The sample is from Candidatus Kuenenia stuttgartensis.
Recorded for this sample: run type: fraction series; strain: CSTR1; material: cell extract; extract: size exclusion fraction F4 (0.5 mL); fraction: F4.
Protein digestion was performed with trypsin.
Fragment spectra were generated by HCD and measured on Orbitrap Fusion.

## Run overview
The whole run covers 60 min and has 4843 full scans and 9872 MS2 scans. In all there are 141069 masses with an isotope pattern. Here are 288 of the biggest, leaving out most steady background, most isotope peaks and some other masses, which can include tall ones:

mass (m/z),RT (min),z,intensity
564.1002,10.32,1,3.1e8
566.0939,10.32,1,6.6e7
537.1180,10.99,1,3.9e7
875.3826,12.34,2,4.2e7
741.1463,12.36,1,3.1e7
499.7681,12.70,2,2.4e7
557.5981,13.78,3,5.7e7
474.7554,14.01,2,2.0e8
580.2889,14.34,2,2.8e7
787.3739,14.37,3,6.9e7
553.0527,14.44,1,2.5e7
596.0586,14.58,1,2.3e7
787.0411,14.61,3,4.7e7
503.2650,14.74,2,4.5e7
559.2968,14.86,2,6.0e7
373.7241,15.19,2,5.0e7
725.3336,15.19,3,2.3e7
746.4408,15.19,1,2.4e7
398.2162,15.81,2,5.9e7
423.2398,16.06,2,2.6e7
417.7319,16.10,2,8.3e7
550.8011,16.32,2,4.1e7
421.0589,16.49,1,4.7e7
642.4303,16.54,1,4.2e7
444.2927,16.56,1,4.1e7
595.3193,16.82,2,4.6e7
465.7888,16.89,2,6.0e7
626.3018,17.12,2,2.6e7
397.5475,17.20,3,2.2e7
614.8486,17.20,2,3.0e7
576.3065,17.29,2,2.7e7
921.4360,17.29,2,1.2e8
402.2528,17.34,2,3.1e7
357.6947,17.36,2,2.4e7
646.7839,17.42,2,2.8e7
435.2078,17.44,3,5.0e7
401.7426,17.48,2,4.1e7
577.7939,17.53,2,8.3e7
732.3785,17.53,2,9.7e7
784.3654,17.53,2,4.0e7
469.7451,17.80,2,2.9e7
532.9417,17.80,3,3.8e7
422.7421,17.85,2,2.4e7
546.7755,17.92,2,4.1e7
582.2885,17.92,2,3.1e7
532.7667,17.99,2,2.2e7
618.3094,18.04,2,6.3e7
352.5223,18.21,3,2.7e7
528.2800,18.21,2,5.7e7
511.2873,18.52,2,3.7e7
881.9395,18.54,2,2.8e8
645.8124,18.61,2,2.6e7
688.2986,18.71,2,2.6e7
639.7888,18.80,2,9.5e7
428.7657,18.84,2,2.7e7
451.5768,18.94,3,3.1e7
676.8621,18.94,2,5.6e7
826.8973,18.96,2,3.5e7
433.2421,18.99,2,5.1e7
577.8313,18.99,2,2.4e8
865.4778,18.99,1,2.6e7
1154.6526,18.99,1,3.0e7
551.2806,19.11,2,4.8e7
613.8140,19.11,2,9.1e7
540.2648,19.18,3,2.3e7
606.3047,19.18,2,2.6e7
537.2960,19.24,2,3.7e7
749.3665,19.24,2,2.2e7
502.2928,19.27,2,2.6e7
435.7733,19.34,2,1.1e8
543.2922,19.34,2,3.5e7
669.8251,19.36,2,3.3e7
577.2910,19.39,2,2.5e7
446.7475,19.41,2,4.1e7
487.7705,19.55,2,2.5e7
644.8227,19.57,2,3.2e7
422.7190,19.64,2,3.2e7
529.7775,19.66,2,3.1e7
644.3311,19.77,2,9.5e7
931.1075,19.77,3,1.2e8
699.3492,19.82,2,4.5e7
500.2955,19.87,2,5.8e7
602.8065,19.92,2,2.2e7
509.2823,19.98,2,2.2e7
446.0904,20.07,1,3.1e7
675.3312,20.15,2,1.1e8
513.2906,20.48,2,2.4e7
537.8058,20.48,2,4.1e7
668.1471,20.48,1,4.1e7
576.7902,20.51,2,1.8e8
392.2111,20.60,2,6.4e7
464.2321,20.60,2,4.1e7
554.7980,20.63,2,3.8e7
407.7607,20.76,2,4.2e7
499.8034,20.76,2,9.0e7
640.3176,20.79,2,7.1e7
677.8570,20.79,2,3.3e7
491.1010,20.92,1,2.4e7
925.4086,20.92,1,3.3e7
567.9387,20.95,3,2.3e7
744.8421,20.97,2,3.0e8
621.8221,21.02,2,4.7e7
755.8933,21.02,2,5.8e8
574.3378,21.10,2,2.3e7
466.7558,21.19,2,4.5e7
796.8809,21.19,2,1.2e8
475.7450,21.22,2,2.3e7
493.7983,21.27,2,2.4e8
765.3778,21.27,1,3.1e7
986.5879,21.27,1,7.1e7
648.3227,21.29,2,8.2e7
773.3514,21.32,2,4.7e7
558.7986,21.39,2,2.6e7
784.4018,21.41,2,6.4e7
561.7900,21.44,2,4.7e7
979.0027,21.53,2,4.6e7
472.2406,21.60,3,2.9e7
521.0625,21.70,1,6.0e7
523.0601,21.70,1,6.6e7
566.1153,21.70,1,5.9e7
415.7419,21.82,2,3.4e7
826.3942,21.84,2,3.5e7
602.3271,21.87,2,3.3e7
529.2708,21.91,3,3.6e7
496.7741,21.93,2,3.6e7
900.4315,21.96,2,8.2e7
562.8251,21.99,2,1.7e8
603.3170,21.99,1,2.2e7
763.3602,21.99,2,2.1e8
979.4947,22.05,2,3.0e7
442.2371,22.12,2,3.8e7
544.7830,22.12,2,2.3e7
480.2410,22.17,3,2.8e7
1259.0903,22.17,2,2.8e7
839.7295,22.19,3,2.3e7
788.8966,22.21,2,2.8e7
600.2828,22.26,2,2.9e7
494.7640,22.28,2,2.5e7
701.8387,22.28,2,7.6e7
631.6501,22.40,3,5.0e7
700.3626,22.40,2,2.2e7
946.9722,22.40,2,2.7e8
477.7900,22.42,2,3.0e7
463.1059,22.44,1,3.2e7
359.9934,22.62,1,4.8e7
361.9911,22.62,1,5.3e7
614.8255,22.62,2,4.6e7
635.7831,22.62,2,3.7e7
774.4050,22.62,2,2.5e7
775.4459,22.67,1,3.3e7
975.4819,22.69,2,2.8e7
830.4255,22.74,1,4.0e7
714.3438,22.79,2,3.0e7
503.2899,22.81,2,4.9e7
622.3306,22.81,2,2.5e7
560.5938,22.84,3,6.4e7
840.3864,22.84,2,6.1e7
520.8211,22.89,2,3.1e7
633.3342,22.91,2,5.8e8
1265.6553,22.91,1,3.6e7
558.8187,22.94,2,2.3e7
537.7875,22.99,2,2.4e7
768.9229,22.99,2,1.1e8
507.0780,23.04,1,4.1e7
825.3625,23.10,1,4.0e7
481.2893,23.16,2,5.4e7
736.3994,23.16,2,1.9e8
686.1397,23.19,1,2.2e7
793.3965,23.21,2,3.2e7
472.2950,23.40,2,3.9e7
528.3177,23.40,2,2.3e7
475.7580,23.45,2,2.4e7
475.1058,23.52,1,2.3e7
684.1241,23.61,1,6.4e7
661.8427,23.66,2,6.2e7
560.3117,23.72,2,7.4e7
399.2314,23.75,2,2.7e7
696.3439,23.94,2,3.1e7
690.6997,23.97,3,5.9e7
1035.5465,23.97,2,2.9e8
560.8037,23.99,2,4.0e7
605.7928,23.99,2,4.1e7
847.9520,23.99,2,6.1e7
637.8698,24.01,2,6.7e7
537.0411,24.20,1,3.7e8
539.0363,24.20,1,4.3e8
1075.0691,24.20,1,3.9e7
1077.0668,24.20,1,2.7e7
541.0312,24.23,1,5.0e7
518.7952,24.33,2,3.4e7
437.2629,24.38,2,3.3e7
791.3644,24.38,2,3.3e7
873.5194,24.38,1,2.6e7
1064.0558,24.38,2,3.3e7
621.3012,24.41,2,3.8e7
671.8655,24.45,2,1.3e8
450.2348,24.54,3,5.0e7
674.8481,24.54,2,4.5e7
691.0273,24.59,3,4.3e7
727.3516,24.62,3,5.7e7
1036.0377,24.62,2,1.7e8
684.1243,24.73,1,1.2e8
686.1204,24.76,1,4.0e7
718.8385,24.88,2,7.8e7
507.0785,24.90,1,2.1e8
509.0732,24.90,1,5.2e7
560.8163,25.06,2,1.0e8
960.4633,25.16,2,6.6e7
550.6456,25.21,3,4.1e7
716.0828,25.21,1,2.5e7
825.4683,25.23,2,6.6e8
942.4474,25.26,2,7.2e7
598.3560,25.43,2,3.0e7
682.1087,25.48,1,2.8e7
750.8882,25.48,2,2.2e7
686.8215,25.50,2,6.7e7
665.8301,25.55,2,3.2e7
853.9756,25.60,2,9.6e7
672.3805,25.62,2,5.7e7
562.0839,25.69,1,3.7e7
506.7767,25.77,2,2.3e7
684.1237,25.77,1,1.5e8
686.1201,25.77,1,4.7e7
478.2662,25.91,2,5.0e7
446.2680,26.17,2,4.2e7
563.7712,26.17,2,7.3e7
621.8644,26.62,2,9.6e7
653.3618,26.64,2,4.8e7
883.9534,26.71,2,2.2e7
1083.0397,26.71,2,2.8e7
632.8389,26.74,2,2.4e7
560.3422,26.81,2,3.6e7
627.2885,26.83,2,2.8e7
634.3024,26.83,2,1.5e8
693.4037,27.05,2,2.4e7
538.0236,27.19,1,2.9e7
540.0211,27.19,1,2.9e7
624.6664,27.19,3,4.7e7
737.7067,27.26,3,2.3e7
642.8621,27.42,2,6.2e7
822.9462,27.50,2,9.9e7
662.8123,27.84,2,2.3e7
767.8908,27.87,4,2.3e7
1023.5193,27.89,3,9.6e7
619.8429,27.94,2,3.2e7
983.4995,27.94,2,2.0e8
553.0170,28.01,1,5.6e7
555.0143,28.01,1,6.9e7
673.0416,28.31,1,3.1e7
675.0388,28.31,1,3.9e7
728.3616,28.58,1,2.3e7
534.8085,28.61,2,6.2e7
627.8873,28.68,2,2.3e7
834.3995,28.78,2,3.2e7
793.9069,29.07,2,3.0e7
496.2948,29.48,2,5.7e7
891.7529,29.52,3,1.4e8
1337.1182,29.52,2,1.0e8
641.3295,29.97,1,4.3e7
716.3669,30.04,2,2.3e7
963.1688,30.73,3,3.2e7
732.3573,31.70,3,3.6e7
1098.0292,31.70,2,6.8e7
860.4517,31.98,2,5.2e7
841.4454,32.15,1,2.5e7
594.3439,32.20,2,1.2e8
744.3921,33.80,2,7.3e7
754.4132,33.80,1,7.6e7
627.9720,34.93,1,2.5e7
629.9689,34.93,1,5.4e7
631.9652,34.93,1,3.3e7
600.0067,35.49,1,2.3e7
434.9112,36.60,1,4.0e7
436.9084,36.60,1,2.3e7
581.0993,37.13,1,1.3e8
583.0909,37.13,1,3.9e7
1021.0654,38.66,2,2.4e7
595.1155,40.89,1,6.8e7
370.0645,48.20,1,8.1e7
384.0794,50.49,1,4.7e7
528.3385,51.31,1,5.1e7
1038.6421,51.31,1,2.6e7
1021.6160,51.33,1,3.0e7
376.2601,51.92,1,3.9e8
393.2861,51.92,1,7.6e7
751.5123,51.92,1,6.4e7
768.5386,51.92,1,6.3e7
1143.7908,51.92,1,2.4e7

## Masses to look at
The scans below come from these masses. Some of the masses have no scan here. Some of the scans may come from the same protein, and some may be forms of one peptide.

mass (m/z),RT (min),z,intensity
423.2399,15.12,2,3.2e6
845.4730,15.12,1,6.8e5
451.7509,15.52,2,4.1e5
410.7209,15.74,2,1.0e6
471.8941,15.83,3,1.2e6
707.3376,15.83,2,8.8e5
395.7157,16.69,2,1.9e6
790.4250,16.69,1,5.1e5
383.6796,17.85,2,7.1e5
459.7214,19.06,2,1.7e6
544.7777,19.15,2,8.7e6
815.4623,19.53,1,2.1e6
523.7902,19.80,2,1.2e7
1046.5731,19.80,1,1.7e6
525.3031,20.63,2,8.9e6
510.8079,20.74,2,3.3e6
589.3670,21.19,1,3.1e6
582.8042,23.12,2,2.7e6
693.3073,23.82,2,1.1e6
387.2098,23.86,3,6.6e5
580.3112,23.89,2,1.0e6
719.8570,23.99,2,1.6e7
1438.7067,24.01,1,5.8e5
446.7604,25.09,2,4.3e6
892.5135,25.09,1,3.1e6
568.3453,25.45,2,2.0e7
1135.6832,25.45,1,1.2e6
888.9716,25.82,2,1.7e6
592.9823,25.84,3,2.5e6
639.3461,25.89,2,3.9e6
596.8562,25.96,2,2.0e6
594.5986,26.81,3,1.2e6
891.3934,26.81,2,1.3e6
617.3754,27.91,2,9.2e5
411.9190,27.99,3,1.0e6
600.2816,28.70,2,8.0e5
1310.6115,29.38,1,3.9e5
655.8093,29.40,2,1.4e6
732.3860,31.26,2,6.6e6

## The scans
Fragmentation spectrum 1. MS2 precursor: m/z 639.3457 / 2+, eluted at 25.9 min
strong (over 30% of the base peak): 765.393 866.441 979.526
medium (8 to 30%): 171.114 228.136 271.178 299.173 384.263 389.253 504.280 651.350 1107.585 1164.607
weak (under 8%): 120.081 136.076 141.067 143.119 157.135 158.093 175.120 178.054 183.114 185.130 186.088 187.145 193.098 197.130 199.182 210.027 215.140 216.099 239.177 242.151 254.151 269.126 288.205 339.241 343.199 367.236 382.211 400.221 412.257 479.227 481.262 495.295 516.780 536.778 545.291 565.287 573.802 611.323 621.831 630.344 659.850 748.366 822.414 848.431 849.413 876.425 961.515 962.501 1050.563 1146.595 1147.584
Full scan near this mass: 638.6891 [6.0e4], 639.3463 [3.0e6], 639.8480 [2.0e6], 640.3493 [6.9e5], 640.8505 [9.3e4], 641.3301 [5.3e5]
Proposed peptides: {"LGGALTNFDTIR": "99%"}
Protein: Small ribosomal subunit protein uS2 (rpsB, Q1Q2J5, Kuenenia stuttgartiensis)
Marked peaks: imm. F (120.081), a2 (143.119), AL-CO internal (157.135), y1-NH3 (158.093), b2 (171.114), y1 (175.120), AL internal (185.130), GGA internal (186.088), LT-CO internal (187.145), LT-H2O internal (197.130), LT internal (215.140), TN internal (216.099), b3 (228.136), GAL internal (242.151), y2-NH3 (271.178), y2 (288.205), b4 (299.173), GALT internal (343.199), a5 (384.263), y3 (389.253), ALTN internal (400.221), b5 (412.257), y8-H2O++ (481.262), b6-H2O (495.295), y4 (504.280), y9-H2O++ (516.780), y10-H2O++ (545.291), y11-H2O++ (573.802), prec-H2O++ (630.344), y5 (651.350), y6-NH3 (748.366), y6 (765.393), y7-H2O (848.431), y7-NH3 (849.413), y7 (866.441), y8-H2O (961.515), y8-NH3 (962.501), y8 (979.526), y9 (1050.563), y10 (1107.585), y11-H2O (1146.595), y11-NH3 (1147.584), y11 (1164.607)

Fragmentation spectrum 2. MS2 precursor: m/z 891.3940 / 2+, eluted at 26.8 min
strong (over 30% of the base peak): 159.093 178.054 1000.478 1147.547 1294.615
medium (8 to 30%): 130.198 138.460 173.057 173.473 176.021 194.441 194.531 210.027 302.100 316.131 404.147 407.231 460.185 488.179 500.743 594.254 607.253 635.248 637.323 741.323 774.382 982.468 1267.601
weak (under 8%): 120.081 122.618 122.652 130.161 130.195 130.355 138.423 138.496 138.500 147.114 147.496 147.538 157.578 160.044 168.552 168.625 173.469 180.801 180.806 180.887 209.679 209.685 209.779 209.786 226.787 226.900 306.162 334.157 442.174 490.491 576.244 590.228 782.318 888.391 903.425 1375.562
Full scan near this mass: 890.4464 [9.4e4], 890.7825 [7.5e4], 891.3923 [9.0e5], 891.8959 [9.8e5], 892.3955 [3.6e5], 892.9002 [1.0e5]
Proposed peptides: {"GDEWFFPEHTEPYK": "99%"}
Protein: Cytochrome c family protein (KsCSTR_29640, Q1Q5N8, Kuenenia stuttgartiensis)
Marked peaks: imm. F (120.081), y1 (147.114), imm. W (159.093), b2 (173.057), b3 (302.100), WF-CO internal (306.162), EW internal (316.131), WF internal (334.157), y3 (407.231), a4 (460.185), b4 (488.179), y8++ (500.743), PEHTE internal (594.254), a5 (607.253), b5 (635.248), y5 (637.323), y6 (774.382), b6 (782.318), y7 (903.425), y8-H2O (982.468), y8 (1000.478), y9 (1147.547), y10 (1294.615), b11 (1375.562)

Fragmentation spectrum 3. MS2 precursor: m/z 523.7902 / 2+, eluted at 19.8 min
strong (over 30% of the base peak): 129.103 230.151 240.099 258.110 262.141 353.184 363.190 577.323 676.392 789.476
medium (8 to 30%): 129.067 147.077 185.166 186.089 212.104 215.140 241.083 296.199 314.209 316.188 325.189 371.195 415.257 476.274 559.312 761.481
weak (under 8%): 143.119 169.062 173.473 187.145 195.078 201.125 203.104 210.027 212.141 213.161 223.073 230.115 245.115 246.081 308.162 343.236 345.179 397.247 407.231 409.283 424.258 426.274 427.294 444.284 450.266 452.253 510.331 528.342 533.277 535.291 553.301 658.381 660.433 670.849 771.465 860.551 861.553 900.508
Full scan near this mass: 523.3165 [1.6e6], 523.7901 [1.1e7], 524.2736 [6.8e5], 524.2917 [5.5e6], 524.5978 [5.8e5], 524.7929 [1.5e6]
Proposed peptides: {"EQLVTLTKD": "99%"}
Protein: Small ribosomal subunit protein uS2 (rpsB, Q1Q2J5, Kuenenia stuttgartiensis)
Marked peaks: LV-CO internal (185.166), TL-CO internal (187.145), VT internal (201.125), TK-H2O internal (212.141), LV internal (213.161), TL internal (215.140), a2 (230.115), TK internal (230.151), b2-H2O (240.099), b2-NH3 (241.083), y2-NH3 (245.115), b2 (258.110), y2 (262.141), LVT-H2O internal (296.199), LVT internal (314.209), TLT internal (316.188), LTK internal (343.236), y3-H2O (345.179), b3-H2O (353.184), y3 (363.190), b3 (371.195), VTLT internal (415.257), LVTL internal (427.294), TLTK internal (444.284), y8-H2O++ (450.266), b4-H2O (452.253), y4 (476.274), b5-H2O (553.301), y5-H2O (559.312), y5 (577.323), y6-H2O (658.381), y6 (676.392), y7-H2O (771.465), y7 (789.476), y8-NH3 (900.508)

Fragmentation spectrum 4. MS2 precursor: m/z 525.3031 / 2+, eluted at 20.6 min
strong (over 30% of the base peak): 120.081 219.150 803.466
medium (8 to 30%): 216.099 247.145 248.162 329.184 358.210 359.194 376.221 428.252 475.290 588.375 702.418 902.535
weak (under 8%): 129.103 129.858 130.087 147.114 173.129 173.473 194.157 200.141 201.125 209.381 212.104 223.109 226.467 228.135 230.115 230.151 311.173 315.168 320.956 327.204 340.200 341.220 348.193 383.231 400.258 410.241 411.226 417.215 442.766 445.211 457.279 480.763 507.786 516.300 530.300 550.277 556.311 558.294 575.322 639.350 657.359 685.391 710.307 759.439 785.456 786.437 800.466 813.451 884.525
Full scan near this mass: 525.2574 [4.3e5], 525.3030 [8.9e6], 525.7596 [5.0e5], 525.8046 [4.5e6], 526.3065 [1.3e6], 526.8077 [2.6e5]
Proposed peptides: {"FVTNLVQTK": "99%"}
Protein: Small ribosomal subunit protein uS2 (rpsB, Q1Q2J5, Kuenenia stuttgartiensis)
Marked peaks: imm. F (120.081), y1-H2O (129.103), y1-NH3 (130.087), y1 (147.114), VT-CO internal (173.129), NL-CO internal (200.141), VT internal (201.125), QT-H2O internal (212.104), TN internal (216.099), a2 (219.150), NL internal (228.135), QT internal (230.115), y2-H2O (230.151), b2 (247.145), y2 (248.162), TNL-H2O internal (311.173), VTN internal (315.168), NLV internal (327.204), TNL internal (329.184), LVQ internal (341.220), b3 (348.193), y3-H2O (358.210), y3-NH3 (359.194), y3 (376.221), VTNL internal (428.252), y8-H2O++ (442.766), b4-NH3 (445.211), y4-H2O (457.279), y4 (475.290), prec-H2O++ (516.300), b5-NH3 (558.294), b5 (575.322), y5 (588.375), b6-NH3 (657.359), y6-NH3 (685.391), y6 (702.418), y7-H2O (785.456), y7-NH3 (786.437), y7 (803.466), y8-H2O (884.525), y8 (902.535)

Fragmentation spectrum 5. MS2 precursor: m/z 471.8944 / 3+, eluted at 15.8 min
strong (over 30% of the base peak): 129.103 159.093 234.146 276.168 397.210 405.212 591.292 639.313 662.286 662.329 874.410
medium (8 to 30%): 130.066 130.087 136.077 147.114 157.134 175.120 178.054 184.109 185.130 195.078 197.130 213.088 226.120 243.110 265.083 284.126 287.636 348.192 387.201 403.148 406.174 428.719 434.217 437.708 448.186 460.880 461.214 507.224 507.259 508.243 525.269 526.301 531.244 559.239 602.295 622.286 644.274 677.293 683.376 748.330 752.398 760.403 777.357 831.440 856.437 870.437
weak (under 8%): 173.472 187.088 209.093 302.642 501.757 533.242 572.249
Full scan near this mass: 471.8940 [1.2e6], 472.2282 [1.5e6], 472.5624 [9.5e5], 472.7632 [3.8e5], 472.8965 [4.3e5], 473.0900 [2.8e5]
Proposed peptides: {"MKDTGEINQYSK": "99%"}
Protein: Small ribosomal subunit protein uS2 (rpsB, Q1Q2J5, Kuenenia stuttgartiensis)
Marked peaks: y1-H2O (129.103), y1-NH3 (130.087), imm. Y (136.077), y1 (147.114), y2 (234.146), y3 (397.210), DTGE internal (403.148), NQY internal (406.174), y4-H2O (507.259), y4-NH3 (508.243), y4 (525.269), b5 (533.242), y5-NH3 (622.286), y5 (639.313), b6-H2O (644.274), b6 (662.286), y6 (752.398)
Probable co-eluting peptide: NPSNKPDAWETR/3 at m/z 472.23, with y1 (175.120), y2 (276.168), y3 (405.212), y4 (591.292), y5 (662.329), y6 (777.357), y7 (874.410)

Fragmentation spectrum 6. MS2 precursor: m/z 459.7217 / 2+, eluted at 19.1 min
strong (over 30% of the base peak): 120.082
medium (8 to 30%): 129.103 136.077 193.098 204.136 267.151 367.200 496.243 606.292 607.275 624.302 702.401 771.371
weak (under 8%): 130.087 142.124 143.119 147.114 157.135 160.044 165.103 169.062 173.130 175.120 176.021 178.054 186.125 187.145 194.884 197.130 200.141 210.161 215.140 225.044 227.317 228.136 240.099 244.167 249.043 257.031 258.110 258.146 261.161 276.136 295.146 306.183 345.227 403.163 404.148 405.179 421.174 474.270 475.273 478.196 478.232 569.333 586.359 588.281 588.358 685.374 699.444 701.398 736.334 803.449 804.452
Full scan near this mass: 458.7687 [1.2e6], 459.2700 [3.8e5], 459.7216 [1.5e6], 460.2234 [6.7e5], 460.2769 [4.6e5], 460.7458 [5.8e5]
Proposed peptides: {"FFQEYGK": "99%"}
Protein: Cytochrome c family protein (KsCSTR_29640, Q1Q5N8, Kuenenia stuttgartiensis)
Marked peaks: imm. F (120.082), y1-H2O (129.103), y1-NH3 (130.087), imm. Y (136.077), y1 (147.114), y2-H2O (186.125), y2 (204.136), QE-H2O internal (240.099), QE internal (258.110), a2 (267.151), FQ internal (276.136), b2 (295.146), y3 (367.200), QEY-H2O internal (403.163), FQE internal (405.179), QEY internal (421.174), QEYG internal (478.196), y4-H2O (478.232), y4 (496.243), y5-H2O (606.292), y5-NH3 (607.275), y5 (624.302), y6 (771.371)

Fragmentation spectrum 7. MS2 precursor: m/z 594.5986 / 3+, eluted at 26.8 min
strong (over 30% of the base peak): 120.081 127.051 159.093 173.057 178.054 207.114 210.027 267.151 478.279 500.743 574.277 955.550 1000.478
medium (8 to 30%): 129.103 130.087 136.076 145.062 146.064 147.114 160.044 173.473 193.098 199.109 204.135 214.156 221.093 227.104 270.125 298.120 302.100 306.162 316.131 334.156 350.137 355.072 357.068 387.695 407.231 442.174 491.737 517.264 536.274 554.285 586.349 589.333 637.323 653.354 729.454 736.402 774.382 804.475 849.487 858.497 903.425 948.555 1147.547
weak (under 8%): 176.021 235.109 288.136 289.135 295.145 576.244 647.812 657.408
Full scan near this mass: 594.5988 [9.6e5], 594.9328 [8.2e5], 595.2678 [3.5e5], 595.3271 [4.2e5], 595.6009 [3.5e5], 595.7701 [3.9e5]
Same neutral mass as scan 2, at another charge and at about the same time. Shared peaks include scan 2's y1, y3, y5, y6, y7, y8, y8++ and y9.
Proposed peptides: {"GDEWFFPEHTEPYK": "99%"}
Protein: Cytochrome c family protein (KsCSTR_29640, Q1Q5N8, Kuenenia stuttgartiensis)
Marked peaks: imm. F (120.081), y1-H2O (129.103), y1-NH3 (130.087), imm. Y (136.076), a2 (145.062), y1 (147.114), imm. W (159.093), b2 (173.057), b3 (302.100), y6++ (387.695), y3 (407.231), y8-H2O++ (491.737), y8++ (500.743), y4 (536.274), y9++ (574.277), y5 (637.323), y10++ (647.812), y6 (774.382), y7 (903.425), y8 (1000.478), y9 (1147.547)

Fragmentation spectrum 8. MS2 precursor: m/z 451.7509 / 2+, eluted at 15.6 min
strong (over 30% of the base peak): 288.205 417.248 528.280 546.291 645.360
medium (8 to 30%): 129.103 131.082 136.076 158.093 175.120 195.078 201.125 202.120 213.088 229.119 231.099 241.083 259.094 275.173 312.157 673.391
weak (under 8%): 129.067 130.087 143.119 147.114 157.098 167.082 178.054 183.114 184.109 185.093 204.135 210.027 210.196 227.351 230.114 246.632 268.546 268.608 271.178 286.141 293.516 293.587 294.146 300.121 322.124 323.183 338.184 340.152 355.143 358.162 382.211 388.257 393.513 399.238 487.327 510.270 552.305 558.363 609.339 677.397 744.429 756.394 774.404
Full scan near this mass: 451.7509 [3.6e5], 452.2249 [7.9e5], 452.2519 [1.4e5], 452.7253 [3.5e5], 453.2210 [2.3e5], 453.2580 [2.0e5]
Proposed peptides: {"[+57.0215]-TADAVLAGK": "35%"}
Protein: Small ribosomal subunit protein uS2 (rpsB, Q1Q2J5, Kuenenia stuttgartiensis), if the peptide is right
Marked peaks: y1-H2O (129.103), y1-NH3 (130.087), a1 (131.082), y1 (147.114), a2 (202.120), y2 (204.135), b2 (230.114), y3 (275.173), y4 (388.257), y5 (487.327), y6 (558.363), y7 (673.391), y8 (744.429), b8 (756.394)

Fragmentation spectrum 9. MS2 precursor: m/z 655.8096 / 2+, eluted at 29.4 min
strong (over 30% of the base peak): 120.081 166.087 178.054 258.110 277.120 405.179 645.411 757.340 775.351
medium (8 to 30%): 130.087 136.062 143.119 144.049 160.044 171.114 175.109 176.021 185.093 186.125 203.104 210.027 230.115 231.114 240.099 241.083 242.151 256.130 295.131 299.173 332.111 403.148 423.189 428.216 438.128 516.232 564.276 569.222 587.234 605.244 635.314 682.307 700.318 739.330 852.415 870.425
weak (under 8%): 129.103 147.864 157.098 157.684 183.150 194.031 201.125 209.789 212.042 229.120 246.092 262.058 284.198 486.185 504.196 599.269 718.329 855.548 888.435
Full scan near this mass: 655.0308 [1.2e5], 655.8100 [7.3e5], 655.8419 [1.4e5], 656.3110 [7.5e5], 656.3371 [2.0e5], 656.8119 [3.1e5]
Proposed peptides: {"TTATDDIGLQEF": "99%"}
Protein: Cytochrome c family protein (KsCSTR_29640, Q1Q5N8, Kuenenia stuttgartiensis)
Marked peaks: imm. F (120.081), IG-CO internal (143.119), y1 (166.087), IG internal (171.114), a2 (175.109), b2-H2O (185.093), DI-CO internal (201.125), b2 (203.104), DI internal (229.120), QE-CO internal (230.115), QE-H2O internal (240.099), LQ internal (242.151), b3-H2O (256.130), QE internal (258.110), y2-H2O (277.120), IGL internal (284.198), y2 (295.131), GLQ internal (299.173), TDD internal (332.111), ATDD internal (403.148), y3-H2O (405.179), y3 (423.189), GLQE internal (428.216), b6-H2O (587.234), b6 (605.244), b7-H2O (700.318), b7 (718.329), b8-H2O (757.340), b8 (775.351), b9-H2O (870.425), b9 (888.435)

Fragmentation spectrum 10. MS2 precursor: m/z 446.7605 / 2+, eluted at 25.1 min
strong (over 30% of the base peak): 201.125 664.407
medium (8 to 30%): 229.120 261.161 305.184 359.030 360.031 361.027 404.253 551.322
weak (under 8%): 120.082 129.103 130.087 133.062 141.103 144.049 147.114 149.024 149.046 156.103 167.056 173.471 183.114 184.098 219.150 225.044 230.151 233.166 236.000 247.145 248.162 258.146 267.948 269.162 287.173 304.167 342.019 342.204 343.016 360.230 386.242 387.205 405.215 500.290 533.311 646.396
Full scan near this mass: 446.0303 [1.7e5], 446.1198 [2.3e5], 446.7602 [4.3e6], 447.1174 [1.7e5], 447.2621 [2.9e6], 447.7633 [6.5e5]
Proposed peptides: {"DILFVGTK": "99%"}
Protein: Small ribosomal subunit protein uS2 (rpsB, Q1Q2J5, Kuenenia stuttgartiensis)
Marked peaks: imm. F (120.082), y1-H2O (129.103), y1-NH3 (130.087), y1 (147.114), a2 (201.125), FV-CO internal (219.150), b2 (229.120), y2-H2O (230.151), LF-CO internal (233.166), FV internal (247.145), y2 (248.162), VGT internal (258.146), LF internal (261.161), y3-H2O (287.173), FVG internal (304.167), y3 (305.184), b3 (342.204), LFV internal (360.230), y4-H2O (386.242), y4 (404.253), FVGT internal (405.215), y5-H2O (533.311), y5 (551.322), y6-H2O (646.396), y6 (664.407)

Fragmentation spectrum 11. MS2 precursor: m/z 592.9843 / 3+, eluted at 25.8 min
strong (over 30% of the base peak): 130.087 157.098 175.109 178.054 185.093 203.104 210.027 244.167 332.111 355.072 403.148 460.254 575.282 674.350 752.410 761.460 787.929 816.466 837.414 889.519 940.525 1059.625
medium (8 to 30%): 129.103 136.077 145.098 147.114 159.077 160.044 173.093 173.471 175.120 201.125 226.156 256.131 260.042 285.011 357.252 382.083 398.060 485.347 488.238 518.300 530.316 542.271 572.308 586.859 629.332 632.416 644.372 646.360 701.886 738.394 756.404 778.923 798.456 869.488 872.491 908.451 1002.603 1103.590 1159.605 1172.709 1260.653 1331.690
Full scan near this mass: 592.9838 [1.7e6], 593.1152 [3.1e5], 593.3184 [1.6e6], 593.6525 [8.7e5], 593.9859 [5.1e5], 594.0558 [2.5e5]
Relative to scan 9, this peptide measures about 466.33 Da heavier. The peaks in common include that scan's b2. Shifted by that mass: that scan's y1 to 632.416 (y5 here), y2 to 761.460 (y6 here), y3 to 889.519 (y7 here).
Proposed peptides: {"TTATDDIGLQEFKLPK": "99%"}
Protein: Cytochrome c family protein (KsCSTR_29640, Q1Q5N8, Kuenenia stuttgartiensis)
Marked peaks: y1-H2O (129.103), y1-NH3 (130.087), TA-CO internal (145.098), y1 (147.114), TA internal (173.093), a2 (175.109), b2-H2O (185.093), b2 (203.104), y2-H2O (226.156), y2 (244.167), b3-H2O (256.131), TDD internal (332.111), y3 (357.252), ATDD internal (403.148), y4 (485.347), EFKL internal (518.300), y9++ (530.316), y10++ (586.859), y5 (632.416), y11++ (644.372), y12++ (701.886), y13++ (752.410), y6 (761.460), y14-H2O++ (778.923), y14++ (787.929), y7-NH3 (872.491), y7 (889.519), y8 (1002.603), y9 (1059.625), y10 (1172.709)

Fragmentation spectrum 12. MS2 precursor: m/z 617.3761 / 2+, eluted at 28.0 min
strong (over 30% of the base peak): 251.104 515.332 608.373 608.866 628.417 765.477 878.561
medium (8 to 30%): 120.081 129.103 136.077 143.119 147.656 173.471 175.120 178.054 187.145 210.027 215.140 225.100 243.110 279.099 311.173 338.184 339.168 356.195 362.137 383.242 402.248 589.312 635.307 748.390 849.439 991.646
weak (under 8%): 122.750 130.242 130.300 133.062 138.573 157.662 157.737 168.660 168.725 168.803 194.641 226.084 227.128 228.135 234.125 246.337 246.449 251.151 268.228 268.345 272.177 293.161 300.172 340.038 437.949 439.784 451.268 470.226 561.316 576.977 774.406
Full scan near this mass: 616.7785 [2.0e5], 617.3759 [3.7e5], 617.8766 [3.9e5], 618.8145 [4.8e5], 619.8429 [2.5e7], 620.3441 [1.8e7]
Proposed peptides: {"QNLIHIINLR": "99%"}
Protein: Small ribosomal subunit protein uS2 (rpsB, Q1Q2J5, Kuenenia stuttgartiensis)
Marked peaks: y1 (175.120), b2-H2O (225.100), b2-NH3 (226.084), NL internal (228.135), b2 (243.110), IH internal (251.151), b3-H2O (338.184), b3-NH3 (339.168), b3 (356.195), y6++ (383.242), y3 (402.248), y7++ (439.784), b4-H2O (451.268), y4 (515.332), b5-NH3 (589.312), prec-H2O++ (608.373), prec-NH3++ (608.866), y5 (628.417), y6 (765.477), y7 (878.561), y8 (991.646)

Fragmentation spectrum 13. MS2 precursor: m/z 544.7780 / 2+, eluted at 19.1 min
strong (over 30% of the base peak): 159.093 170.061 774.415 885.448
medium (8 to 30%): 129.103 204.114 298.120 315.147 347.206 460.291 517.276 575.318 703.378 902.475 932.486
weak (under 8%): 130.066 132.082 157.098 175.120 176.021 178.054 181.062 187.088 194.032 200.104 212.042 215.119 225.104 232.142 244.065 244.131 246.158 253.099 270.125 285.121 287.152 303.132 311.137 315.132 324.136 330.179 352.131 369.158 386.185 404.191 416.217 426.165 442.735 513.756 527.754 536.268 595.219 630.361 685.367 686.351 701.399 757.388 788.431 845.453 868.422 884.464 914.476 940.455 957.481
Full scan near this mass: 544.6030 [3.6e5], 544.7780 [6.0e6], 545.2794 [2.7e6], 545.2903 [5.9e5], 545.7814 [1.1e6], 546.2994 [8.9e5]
Proposed peptides: {"WQAQDITAR": "99%"}
Protein: Small ribosomal subunit protein uS2 (rpsB, Q1Q2J5, Kuenenia stuttgartiensis)
Marked peaks: imm. W (159.093), y1 (175.120), QA internal (200.104), y2 (246.158), a2 (287.152), b2-NH3 (298.120), AQD internal (315.132), b2 (315.147), y3-NH3 (330.179), y3 (347.206), b3-NH3 (369.158), b3 (386.185), y8-H2O++ (442.735), y4 (460.291), prec-NH3++ (536.268), y5 (575.318), y6-H2O (685.367), y6-NH3 (686.351), y6 (703.378), y7-NH3 (757.388), y7 (774.415), y8-H2O (884.464), y8-NH3 (885.448), y8 (902.475)
Probable co-eluting peptide: GVSGSAILGDGR/2 at m/z 544.79, with b2 (157.098), y2 (232.142), b3 (244.131), y4 (404.191), y5 (517.276), y6 (630.361), y7 (701.399), y8 (788.431), y9 (845.453), y10 (932.486)

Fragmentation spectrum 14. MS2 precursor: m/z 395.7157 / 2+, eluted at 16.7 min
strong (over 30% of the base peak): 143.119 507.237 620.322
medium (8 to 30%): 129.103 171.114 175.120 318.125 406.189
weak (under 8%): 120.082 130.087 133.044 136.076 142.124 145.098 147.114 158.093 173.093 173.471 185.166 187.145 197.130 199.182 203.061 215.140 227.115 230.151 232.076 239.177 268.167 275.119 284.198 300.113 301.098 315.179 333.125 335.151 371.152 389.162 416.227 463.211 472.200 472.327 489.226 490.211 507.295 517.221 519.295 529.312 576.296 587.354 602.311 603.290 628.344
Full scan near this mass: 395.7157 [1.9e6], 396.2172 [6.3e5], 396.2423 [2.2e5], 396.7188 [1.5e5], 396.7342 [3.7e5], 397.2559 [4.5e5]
Proposed peptides: {"GLITAC[+57.0215]R": "99%"}
Protein: Small ribosomal subunit protein uS2 (rpsB, Q1Q2J5, Kuenenia stuttgartiensis)
Marked peaks: imm. C(cam) (133.044), a2 (143.119), TA-CO internal (145.098), y1-NH3 (158.093), b2 (171.114), TA internal (173.093), y1 (175.120), IT-CO internal (187.145), IT-H2O internal (197.130), IT internal (215.140), AC[+57.0215] internal (232.076), b3 (284.198), y2-NH3 (318.125), TAC[+57.0215] internal (333.125), y2 (335.151), y3-NH3 (389.162), y3 (406.189), y4-H2O (489.226), y4-NH3 (490.211), y4 (507.237), y5-H2O (602.311), y5-NH3 (603.290), y5 (620.322)

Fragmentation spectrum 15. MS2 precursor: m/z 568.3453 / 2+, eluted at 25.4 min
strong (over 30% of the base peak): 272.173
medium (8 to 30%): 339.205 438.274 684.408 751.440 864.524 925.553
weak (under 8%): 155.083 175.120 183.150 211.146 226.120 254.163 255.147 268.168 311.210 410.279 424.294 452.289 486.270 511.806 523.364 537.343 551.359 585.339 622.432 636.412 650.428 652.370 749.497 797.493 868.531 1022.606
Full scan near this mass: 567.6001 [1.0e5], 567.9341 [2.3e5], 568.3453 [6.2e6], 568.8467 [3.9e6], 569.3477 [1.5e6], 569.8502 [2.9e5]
Proposed peptides: {"LPGALVVVDPR": "99%"}
Protein: Small ribosomal subunit protein uS2 (rpsB, Q1Q2J5, Kuenenia stuttgartiensis)
Marked peaks: PG internal (155.083), y1 (175.120), a2 (183.150), b2 (211.146), PGA internal (226.120), y2-H2O (254.163), y2-NH3 (255.147), b3 (268.168), y2 (272.173), a4 (311.210), b4 (339.205), a5 (424.294), PGALV internal (438.274), b5 (452.289), y4 (486.270), y10++ (511.806), a6 (523.364), PGALVV internal (537.343), b6 (551.359), y5 (585.339), a7 (622.432), b7 (650.428), y6 (684.408), b8 (749.497), y7 (797.493), b9 (864.524), y8 (868.531), y9 (925.553), y10 (1022.606)

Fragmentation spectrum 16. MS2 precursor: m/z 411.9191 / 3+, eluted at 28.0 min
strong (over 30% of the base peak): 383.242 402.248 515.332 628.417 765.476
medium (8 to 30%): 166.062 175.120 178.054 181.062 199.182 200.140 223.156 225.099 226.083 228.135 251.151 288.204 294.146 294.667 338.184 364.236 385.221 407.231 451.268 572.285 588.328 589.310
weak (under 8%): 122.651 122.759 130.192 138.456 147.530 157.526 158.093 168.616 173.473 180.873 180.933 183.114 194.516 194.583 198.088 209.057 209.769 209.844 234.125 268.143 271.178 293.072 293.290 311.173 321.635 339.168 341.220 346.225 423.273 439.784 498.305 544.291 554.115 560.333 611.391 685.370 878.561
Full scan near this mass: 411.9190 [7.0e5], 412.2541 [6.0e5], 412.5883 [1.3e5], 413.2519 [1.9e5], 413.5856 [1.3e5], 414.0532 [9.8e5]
The same neutral mass as scan 12, at another charge and at about the same time. Recurring here: that scan's y1, y3, y4, y5, y6, y6++, y7 and y7++.
Proposed peptides: {"QNLIHIINLR": "99%"}
Protein: Small ribosomal subunit protein uS2 (rpsB, Q1Q2J5, Kuenenia stuttgartiensis)
Marked peaks: y1-NH3 (158.093), y1 (175.120), NL-CO internal (200.140), IH-CO internal (223.156), b2-H2O (225.099), b2-NH3 (226.083), NL internal (228.135), IH internal (251.151), y2-NH3 (271.178), y2 (288.204), b5-H2O++ (294.667), b3-H2O (338.184), b3-NH3 (339.168), NLI internal (341.220), LIH internal (364.236), y6++ (383.242), y3-NH3 (385.221), y3 (402.248), y7++ (439.784), b4-H2O (451.268), y4-NH3 (498.305), y4 (515.332), b5-H2O (588.328), b5-NH3 (589.310), y5-NH3 (611.391), y5 (628.417), y6 (765.476), y7 (878.561)

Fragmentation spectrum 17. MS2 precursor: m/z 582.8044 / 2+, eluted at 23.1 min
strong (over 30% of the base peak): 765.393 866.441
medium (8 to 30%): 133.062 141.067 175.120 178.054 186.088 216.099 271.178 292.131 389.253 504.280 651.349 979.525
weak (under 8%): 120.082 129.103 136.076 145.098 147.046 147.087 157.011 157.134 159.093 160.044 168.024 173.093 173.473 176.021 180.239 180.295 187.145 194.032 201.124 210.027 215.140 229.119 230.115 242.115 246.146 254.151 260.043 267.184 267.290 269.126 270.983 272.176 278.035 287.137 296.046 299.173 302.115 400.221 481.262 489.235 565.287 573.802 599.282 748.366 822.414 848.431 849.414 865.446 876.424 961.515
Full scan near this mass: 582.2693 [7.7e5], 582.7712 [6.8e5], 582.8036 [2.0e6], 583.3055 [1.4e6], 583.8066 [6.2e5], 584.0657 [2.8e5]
Compared with scan 1, the neutral mass is about 113.08 Da lighter. The peaks in common include scan 1's y1, y3, y4, y5, y6, y7 and y8. Shifted by that mass: scan 1's b4 to 186.088 (b3 here), b5 to 299.173 (b4 here).
Proposed peptides: {"GGALTNFDTIR": "99%"}
Protein: Small ribosomal subunit protein uS2 (rpsB, Q1Q2J5, Kuenenia stuttgartiensis)
Marked peaks: imm. F (120.082), y1 (175.120), b3 (186.088), LT-CO internal (187.145), LT internal (215.140), TN internal (216.099), y2-NH3 (271.178), b4 (299.173), y3 (389.253), b5 (400.221), y8-H2O++ (481.262), y4 (504.280), prec-H2O++ (573.802), y5 (651.349), y6-NH3 (748.366), y6 (765.393), y7-H2O (848.431), y7-NH3 (849.414), y7 (866.441), y8-H2O (961.515), y8 (979.525)

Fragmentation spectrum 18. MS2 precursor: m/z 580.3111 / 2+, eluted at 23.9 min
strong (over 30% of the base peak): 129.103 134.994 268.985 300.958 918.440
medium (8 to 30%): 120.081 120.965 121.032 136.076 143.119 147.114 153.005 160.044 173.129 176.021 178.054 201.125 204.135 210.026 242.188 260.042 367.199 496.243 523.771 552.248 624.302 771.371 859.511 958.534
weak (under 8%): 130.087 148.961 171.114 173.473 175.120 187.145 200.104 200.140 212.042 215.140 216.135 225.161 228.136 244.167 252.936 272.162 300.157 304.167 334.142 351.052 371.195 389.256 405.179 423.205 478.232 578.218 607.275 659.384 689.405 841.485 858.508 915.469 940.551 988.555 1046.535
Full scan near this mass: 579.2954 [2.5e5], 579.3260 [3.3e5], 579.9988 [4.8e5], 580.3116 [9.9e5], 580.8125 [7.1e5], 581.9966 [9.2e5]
Relative to scan 6, the neutral mass is about 241.18 Da heavier. Shared peaks include that scan's y1, y2, y3, y4, y5 and y6.
Proposed peptides: {"LKFFQEYGK": "99%"}
Protein: Cytochrome c family protein (KsCSTR_29640, Q1Q5N8, Kuenenia stuttgartiensis)
Marked peaks: imm. F (120.081), y1-H2O (129.103), y1-NH3 (130.087), imm. Y (136.076), y1 (147.114), y2 (204.135), b2-NH3 (225.161), b2 (242.188), y3 (367.199), b3 (389.256), FQE internal (405.179), FFQ internal (423.205), y4-H2O (478.232), y4 (496.243), y8++ (523.771), FFQE internal (552.248), y5-NH3 (607.275), y5 (624.302), y6 (771.371), y7 (918.440), y8 (1046.535)

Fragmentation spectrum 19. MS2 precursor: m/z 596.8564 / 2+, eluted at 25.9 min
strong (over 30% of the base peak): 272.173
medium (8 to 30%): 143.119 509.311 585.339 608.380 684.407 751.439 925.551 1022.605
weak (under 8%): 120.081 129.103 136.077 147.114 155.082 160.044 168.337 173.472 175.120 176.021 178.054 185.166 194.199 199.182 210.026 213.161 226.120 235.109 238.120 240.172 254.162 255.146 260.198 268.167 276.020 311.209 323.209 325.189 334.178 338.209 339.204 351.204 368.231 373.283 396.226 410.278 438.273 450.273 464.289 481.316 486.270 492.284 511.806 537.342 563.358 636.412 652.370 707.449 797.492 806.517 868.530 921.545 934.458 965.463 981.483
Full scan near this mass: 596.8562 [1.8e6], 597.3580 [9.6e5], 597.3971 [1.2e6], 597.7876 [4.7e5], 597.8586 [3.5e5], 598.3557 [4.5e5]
Against scan 15, this peptide measures about 57.02 Da heavier. The peaks in common include that scan's y4, y5, y6, y7, y8, y9, y10 and y10++. Moved by the same mass: scan 15's b2 to 268.167, b3 to 325.189, b4 to 396.226, b5 to 509.311, b6 to 608.380.
Proposed peptides: {"[+57.0215]-LPGALVVVDPR": "85%"}
Protein: Small ribosomal subunit protein uS2 (rpsB, Q1Q2J5, Kuenenia stuttgartiensis)
Marked peaks: a1 (143.119), PG internal (155.082), y1 (175.120), LV-CO internal (185.166), LV internal (213.161), PGA internal (226.120), a2 (240.172), y2-H2O (254.162), y2-NH3 (255.146), b2 (268.167), y2 (272.173), b3 (325.189), PGAL internal (339.204), a4 (368.231), b4 (396.226), PGALV internal (438.273), a5 (481.316), y4 (486.270), b5 (509.311), y10++ (511.806), PGALVV internal (537.342), y5 (585.339), b6 (608.380), y6 (684.407), b7 (707.449), y7 (797.492), b8 (806.517), y8 (868.530), b9 (921.545), y9 (925.551), y10 (1022.605)

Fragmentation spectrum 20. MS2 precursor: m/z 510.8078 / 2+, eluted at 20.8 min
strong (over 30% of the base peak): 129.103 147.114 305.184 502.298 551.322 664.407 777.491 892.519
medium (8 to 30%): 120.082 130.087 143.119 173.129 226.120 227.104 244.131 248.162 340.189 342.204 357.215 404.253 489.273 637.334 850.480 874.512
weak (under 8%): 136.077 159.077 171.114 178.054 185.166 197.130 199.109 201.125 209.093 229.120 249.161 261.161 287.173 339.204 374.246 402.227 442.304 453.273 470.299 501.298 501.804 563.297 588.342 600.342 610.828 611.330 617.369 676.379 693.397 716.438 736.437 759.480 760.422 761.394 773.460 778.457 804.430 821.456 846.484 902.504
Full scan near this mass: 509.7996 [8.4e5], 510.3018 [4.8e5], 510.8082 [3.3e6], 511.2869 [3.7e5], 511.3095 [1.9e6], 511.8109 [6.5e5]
Compared with scan 10, the neutral mass is about 128.09 Da heavier. The peaks in common include scan 10's y1, y2, y3, y4, y5 and y6. Shifted by that mass: scan 10's b2 to 357.215 (b3 here), b3 to 470.299 (b4 here).
Proposed peptides: {"KDILFVGTK": "99%"}
Protein: Small ribosomal subunit protein uS2 (rpsB, Q1Q2J5, Kuenenia stuttgartiensis)
Marked peaks: imm. F (120.082), y1-H2O (129.103), y1-NH3 (130.087), y1 (147.114), GT internal (159.077), DI-CO internal (201.125), b2-H2O (226.120), b2-NH3 (227.104), DI internal (229.120), b2 (244.131), y2 (248.162), LF internal (261.161), y3-H2O (287.173), y3 (305.184), b3-H2O (339.204), b3-NH3 (340.189), DIL internal (342.204), b3 (357.215), ILF internal (374.246), y4 (404.253), a4 (442.304), b4-NH3 (453.273), b4 (470.299), DILF internal (489.273), prec-H2O++ (501.804), prec-NH3++ (502.298), y5 (551.322), b5-NH3 (600.342), b5 (617.369), y6 (664.407), b6 (716.438), y7-H2O (759.480), b7 (773.460), y7 (777.491), b8 (874.512), y8 (892.519)

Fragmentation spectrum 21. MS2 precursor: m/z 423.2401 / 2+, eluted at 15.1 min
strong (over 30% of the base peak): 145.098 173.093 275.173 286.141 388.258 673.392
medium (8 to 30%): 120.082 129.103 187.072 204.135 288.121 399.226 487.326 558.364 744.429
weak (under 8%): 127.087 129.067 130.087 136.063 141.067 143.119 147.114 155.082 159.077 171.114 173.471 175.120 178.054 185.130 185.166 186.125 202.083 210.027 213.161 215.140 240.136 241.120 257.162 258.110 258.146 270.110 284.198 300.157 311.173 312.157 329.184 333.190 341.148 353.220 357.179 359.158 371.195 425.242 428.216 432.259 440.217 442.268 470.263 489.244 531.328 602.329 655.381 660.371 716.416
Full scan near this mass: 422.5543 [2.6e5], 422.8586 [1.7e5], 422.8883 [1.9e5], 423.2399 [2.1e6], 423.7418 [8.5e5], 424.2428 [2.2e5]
Proposed peptides: {"TADAVLAGK": "99%"}
Protein: Small ribosomal subunit protein uS2 (rpsB, Q1Q2J5, Kuenenia stuttgartiensis)
Marked peaks: AG internal (129.067), y1-H2O (129.103), y1-NH3 (130.087), AV-CO internal (143.119), a2 (145.098), y1 (147.114), b2-H2O (155.082), AD-CO internal (159.077), AV internal (171.114), b2 (173.093), LA internal (185.130), VL-CO internal (185.166), y2-H2O (186.125), AD internal (187.072), y2 (204.135), VL internal (213.161), y3-H2O (257.162), ADA internal (258.110), y3-NH3 (258.146), b3-H2O (270.110), y3 (275.173), AVL internal (284.198), DAV internal (286.141), b3 (288.121), b4-H2O (341.148), ADAV internal (357.179), b4 (359.158), y4 (388.258), DAVL internal (399.226), b5-H2O (440.217), y5 (487.326), y6 (558.364), y7-H2O (655.381), y7 (673.392), y8 (744.429)

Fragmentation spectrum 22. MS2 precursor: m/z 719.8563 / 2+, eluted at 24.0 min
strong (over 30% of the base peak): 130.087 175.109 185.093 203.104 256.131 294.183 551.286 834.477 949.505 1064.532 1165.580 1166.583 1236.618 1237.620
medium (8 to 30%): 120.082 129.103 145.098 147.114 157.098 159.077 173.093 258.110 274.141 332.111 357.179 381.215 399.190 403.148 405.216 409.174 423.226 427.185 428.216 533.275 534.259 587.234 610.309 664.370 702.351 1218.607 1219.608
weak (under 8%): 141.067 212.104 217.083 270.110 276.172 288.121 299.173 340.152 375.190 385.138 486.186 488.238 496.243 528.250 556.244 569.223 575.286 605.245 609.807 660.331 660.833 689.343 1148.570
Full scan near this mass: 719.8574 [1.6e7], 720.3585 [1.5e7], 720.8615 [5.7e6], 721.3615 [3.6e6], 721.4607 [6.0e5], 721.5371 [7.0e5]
Against scan 9, this peptide measures about 128.09 Da heavier. Shared peaks include scan 9's b2 and b6. Shifted by that mass: scan 9's y1 to 294.183 (y2 here), y2 to 423.226 (y3 here), y3 to 551.286 (y4 here).
Proposed peptides: {"TTATDDIGLQEFK": "99%"}
Protein: Cytochrome c family protein (KsCSTR_29640, Q1Q5N8, Kuenenia stuttgartiensis)
Marked peaks: imm. F (120.082), y1-H2O (129.103), y1-NH3 (130.087), TA-CO internal (145.098), y1 (147.114), TA internal (173.093), a2 (175.109), b2-H2O (185.093), b2 (203.104), TD internal (217.083), b3-H2O (256.131), QE internal (258.110), ATD-H2O internal (270.110), b3 (274.141), y2-H2O (276.172), ATD internal (288.121), y2 (294.183), GLQ internal (299.173), TDD internal (332.111), b4-H2O (357.179), b4 (375.190), ATDD internal (403.148), y3-H2O (405.216), y3 (423.226), GLQE internal (428.216), y4-H2O (533.275), y4-NH3 (534.259), y4 (551.286), b6-H2O (587.234), b6 (605.245), y11-H2O++ (609.807), y11-H2O++ isotope (610.309), y12-H2O++ (660.331), y12-H2O++ isotope (660.833), y5 (664.370), y7 (834.477), y8 (949.505), y9 (1064.532), y10 (1165.580), y10 isotope (1166.583), y11-H2O (1218.607), y11-H2O isotope (1219.608), y11 (1236.618), y11 isotope (1237.620)

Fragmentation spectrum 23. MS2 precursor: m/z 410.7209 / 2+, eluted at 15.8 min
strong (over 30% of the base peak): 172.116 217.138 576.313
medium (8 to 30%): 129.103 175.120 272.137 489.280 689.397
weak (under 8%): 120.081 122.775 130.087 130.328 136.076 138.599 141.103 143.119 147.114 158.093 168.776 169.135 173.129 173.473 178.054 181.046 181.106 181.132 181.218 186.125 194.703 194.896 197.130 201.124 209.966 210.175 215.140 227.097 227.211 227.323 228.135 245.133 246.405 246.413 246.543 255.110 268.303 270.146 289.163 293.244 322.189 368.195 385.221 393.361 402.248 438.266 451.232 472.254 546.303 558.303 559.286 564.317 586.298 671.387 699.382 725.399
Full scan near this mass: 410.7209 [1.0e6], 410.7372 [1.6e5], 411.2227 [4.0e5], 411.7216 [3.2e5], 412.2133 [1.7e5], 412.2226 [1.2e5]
Proposed peptides: {"MISSLNR": "99%"}
Protein: Small ribosomal subunit protein uS2 (rpsB, Q1Q2J5, Kuenenia stuttgartiensis)
Marked peaks: y1-NH3 (158.093), IS-CO internal (173.129), y1 (175.120), IS internal (201.124), a2 (217.138), LN internal (228.135), b2 (245.133), y2-NH3 (272.137), y2 (289.163), y3-NH3 (385.221), y3 (402.248), y4-NH3 (472.254), y4 (489.280), y5-H2O (558.303), y5-NH3 (559.286), y5 (576.313), y6-H2O (671.387), y6 (689.397)

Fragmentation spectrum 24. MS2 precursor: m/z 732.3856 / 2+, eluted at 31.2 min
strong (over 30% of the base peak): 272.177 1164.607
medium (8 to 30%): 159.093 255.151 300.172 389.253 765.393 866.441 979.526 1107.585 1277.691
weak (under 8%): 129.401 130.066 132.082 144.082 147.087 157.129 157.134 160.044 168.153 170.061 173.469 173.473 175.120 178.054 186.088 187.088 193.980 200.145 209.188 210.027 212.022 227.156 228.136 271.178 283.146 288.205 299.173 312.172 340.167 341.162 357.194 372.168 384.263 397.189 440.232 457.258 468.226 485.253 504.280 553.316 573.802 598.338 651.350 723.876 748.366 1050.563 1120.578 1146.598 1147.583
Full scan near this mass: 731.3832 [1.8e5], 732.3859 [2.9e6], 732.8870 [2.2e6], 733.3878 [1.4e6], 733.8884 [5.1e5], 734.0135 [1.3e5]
Compared with scan 1, the neutral mass is about 186.08 Da heavier. Shared peaks include that scan's y4, y5, y6, y7, y8, y9, y10 and y11. Moved by the same mass: scan 1's b2 to 357.194 (b3 here), b4 to 485.253 (b5 here), b5 to 598.338 (b6 here).
Proposed peptides: {"WLGGALTNFDTIR": "99%"}
Protein: Small ribosomal subunit protein uS2 (rpsB, Q1Q2J5, Kuenenia stuttgartiensis)
Marked peaks: imm. W (159.093), y1 (175.120), GGA internal (186.088), LGG internal (228.136), y2-NH3 (271.178), a2 (272.177), y2 (288.205), LGGA internal (299.173), b2 (300.172), b3 (357.194), y3 (389.253), a5 (457.258), b5 (485.253), y4 (504.280), y11-H2O++ (573.802), b6 (598.338), y5 (651.350), prec-NH3++ (723.876), y6-NH3 (748.366), y6 (765.393), y7 (866.441), y8 (979.526), y9 (1050.563), y10 (1107.585), y11-H2O (1146.598), y11-NH3 (1147.583), y11 (1164.607), y12 (1277.691)

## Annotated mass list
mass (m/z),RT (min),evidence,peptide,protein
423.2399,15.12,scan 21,TADAVLAGK,rpsB
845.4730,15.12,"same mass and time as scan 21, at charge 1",TADAVLAGK,rpsB
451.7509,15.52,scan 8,[+57.0215]-TADAVLAGK (only a guess),"rpsB, if the peptide is right"
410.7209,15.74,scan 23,MISSLNR,rpsB
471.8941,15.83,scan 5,MKDTGEINQYSK,rpsB
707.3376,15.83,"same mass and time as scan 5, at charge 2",MKDTGEINQYSK,rpsB
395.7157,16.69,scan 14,GLITAC[+57.0215]R,rpsB
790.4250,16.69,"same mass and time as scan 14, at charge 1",GLITAC[+57.0215]R,rpsB
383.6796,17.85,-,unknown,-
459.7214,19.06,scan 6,FFQEYGK,Cytochrome c family protein (Q1Q5N8)
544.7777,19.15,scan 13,WQAQDITAR,rpsB
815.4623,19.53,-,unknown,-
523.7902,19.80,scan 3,EQLVTLTKD,rpsB
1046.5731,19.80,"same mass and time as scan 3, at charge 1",EQLVTLTKD,rpsB
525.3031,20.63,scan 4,FVTNLVQTK,rpsB
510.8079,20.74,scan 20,KDILFVGTK,rpsB
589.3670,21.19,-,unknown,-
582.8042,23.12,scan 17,GGALTNFDTIR,rpsB
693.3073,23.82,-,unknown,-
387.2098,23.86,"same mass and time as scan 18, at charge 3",LKFFQEYGK,Cytochrome c family protein (Q1Q5N8)
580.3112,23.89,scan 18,LKFFQEYGK,Cytochrome c family protein (Q1Q5N8)
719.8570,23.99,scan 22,TTATDDIGLQEFK,Cytochrome c family protein (Q1Q5N8)
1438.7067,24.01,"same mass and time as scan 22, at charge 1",TTATDDIGLQEFK,Cytochrome c family protein (Q1Q5N8)
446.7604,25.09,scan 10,DILFVGTK,rpsB
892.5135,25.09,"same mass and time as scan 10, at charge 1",DILFVGTK,rpsB
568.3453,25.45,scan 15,LPGALVVVDPR,rpsB
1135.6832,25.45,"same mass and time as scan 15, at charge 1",LPGALVVVDPR,rpsB
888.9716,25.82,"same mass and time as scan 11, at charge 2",TTATDDIGLQEFKLPK,Cytochrome c family protein (Q1Q5N8)
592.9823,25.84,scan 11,TTATDDIGLQEFKLPK,Cytochrome c family protein (Q1Q5N8)
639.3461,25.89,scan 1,LGGALTNFDTIR,rpsB
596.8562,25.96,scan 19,[+57.0215]-LPGALVVVDPR,rpsB
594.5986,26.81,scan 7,GDEWFFPEHTEPYK,Cytochrome c family protein (Q1Q5N8)
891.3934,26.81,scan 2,GDEWFFPEHTEPYK,Cytochrome c family protein (Q1Q5N8)
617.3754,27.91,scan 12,QNLIHIINLR,rpsB
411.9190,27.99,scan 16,QNLIHIINLR,rpsB
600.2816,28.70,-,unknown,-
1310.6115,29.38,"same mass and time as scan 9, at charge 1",TTATDDIGLQEF,Cytochrome c family protein (Q1Q5N8)
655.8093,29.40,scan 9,TTATDDIGLQEF,Cytochrome c family protein (Q1Q5N8)
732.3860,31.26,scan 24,WLGGALTNFDTIR,rpsB

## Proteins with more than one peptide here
- Scans 1, 3, 4, 5, 10, 12, 13, 14, 15, 16, 17, 19, 20, 21, 23 and 24: 14 peptides of Small ribosomal subunit protein uS2 (rpsB, Q1Q2J5, Kuenenia stuttgartiensis). These scans cover residues 35-44, 49-82, 96-108, 120-131, 133-139, 157-167 and 217-234 of its 234 residues. Scan 8 may belong here too.
- Scans 2, 6, 7, 9, 11, 18 and 22: 6 peptides of Cytochrome c family protein (KsCSTR_29640, Q1Q5N8, Kuenenia stuttgartiensis). These scans cover residues 323-361 of its 363 residues.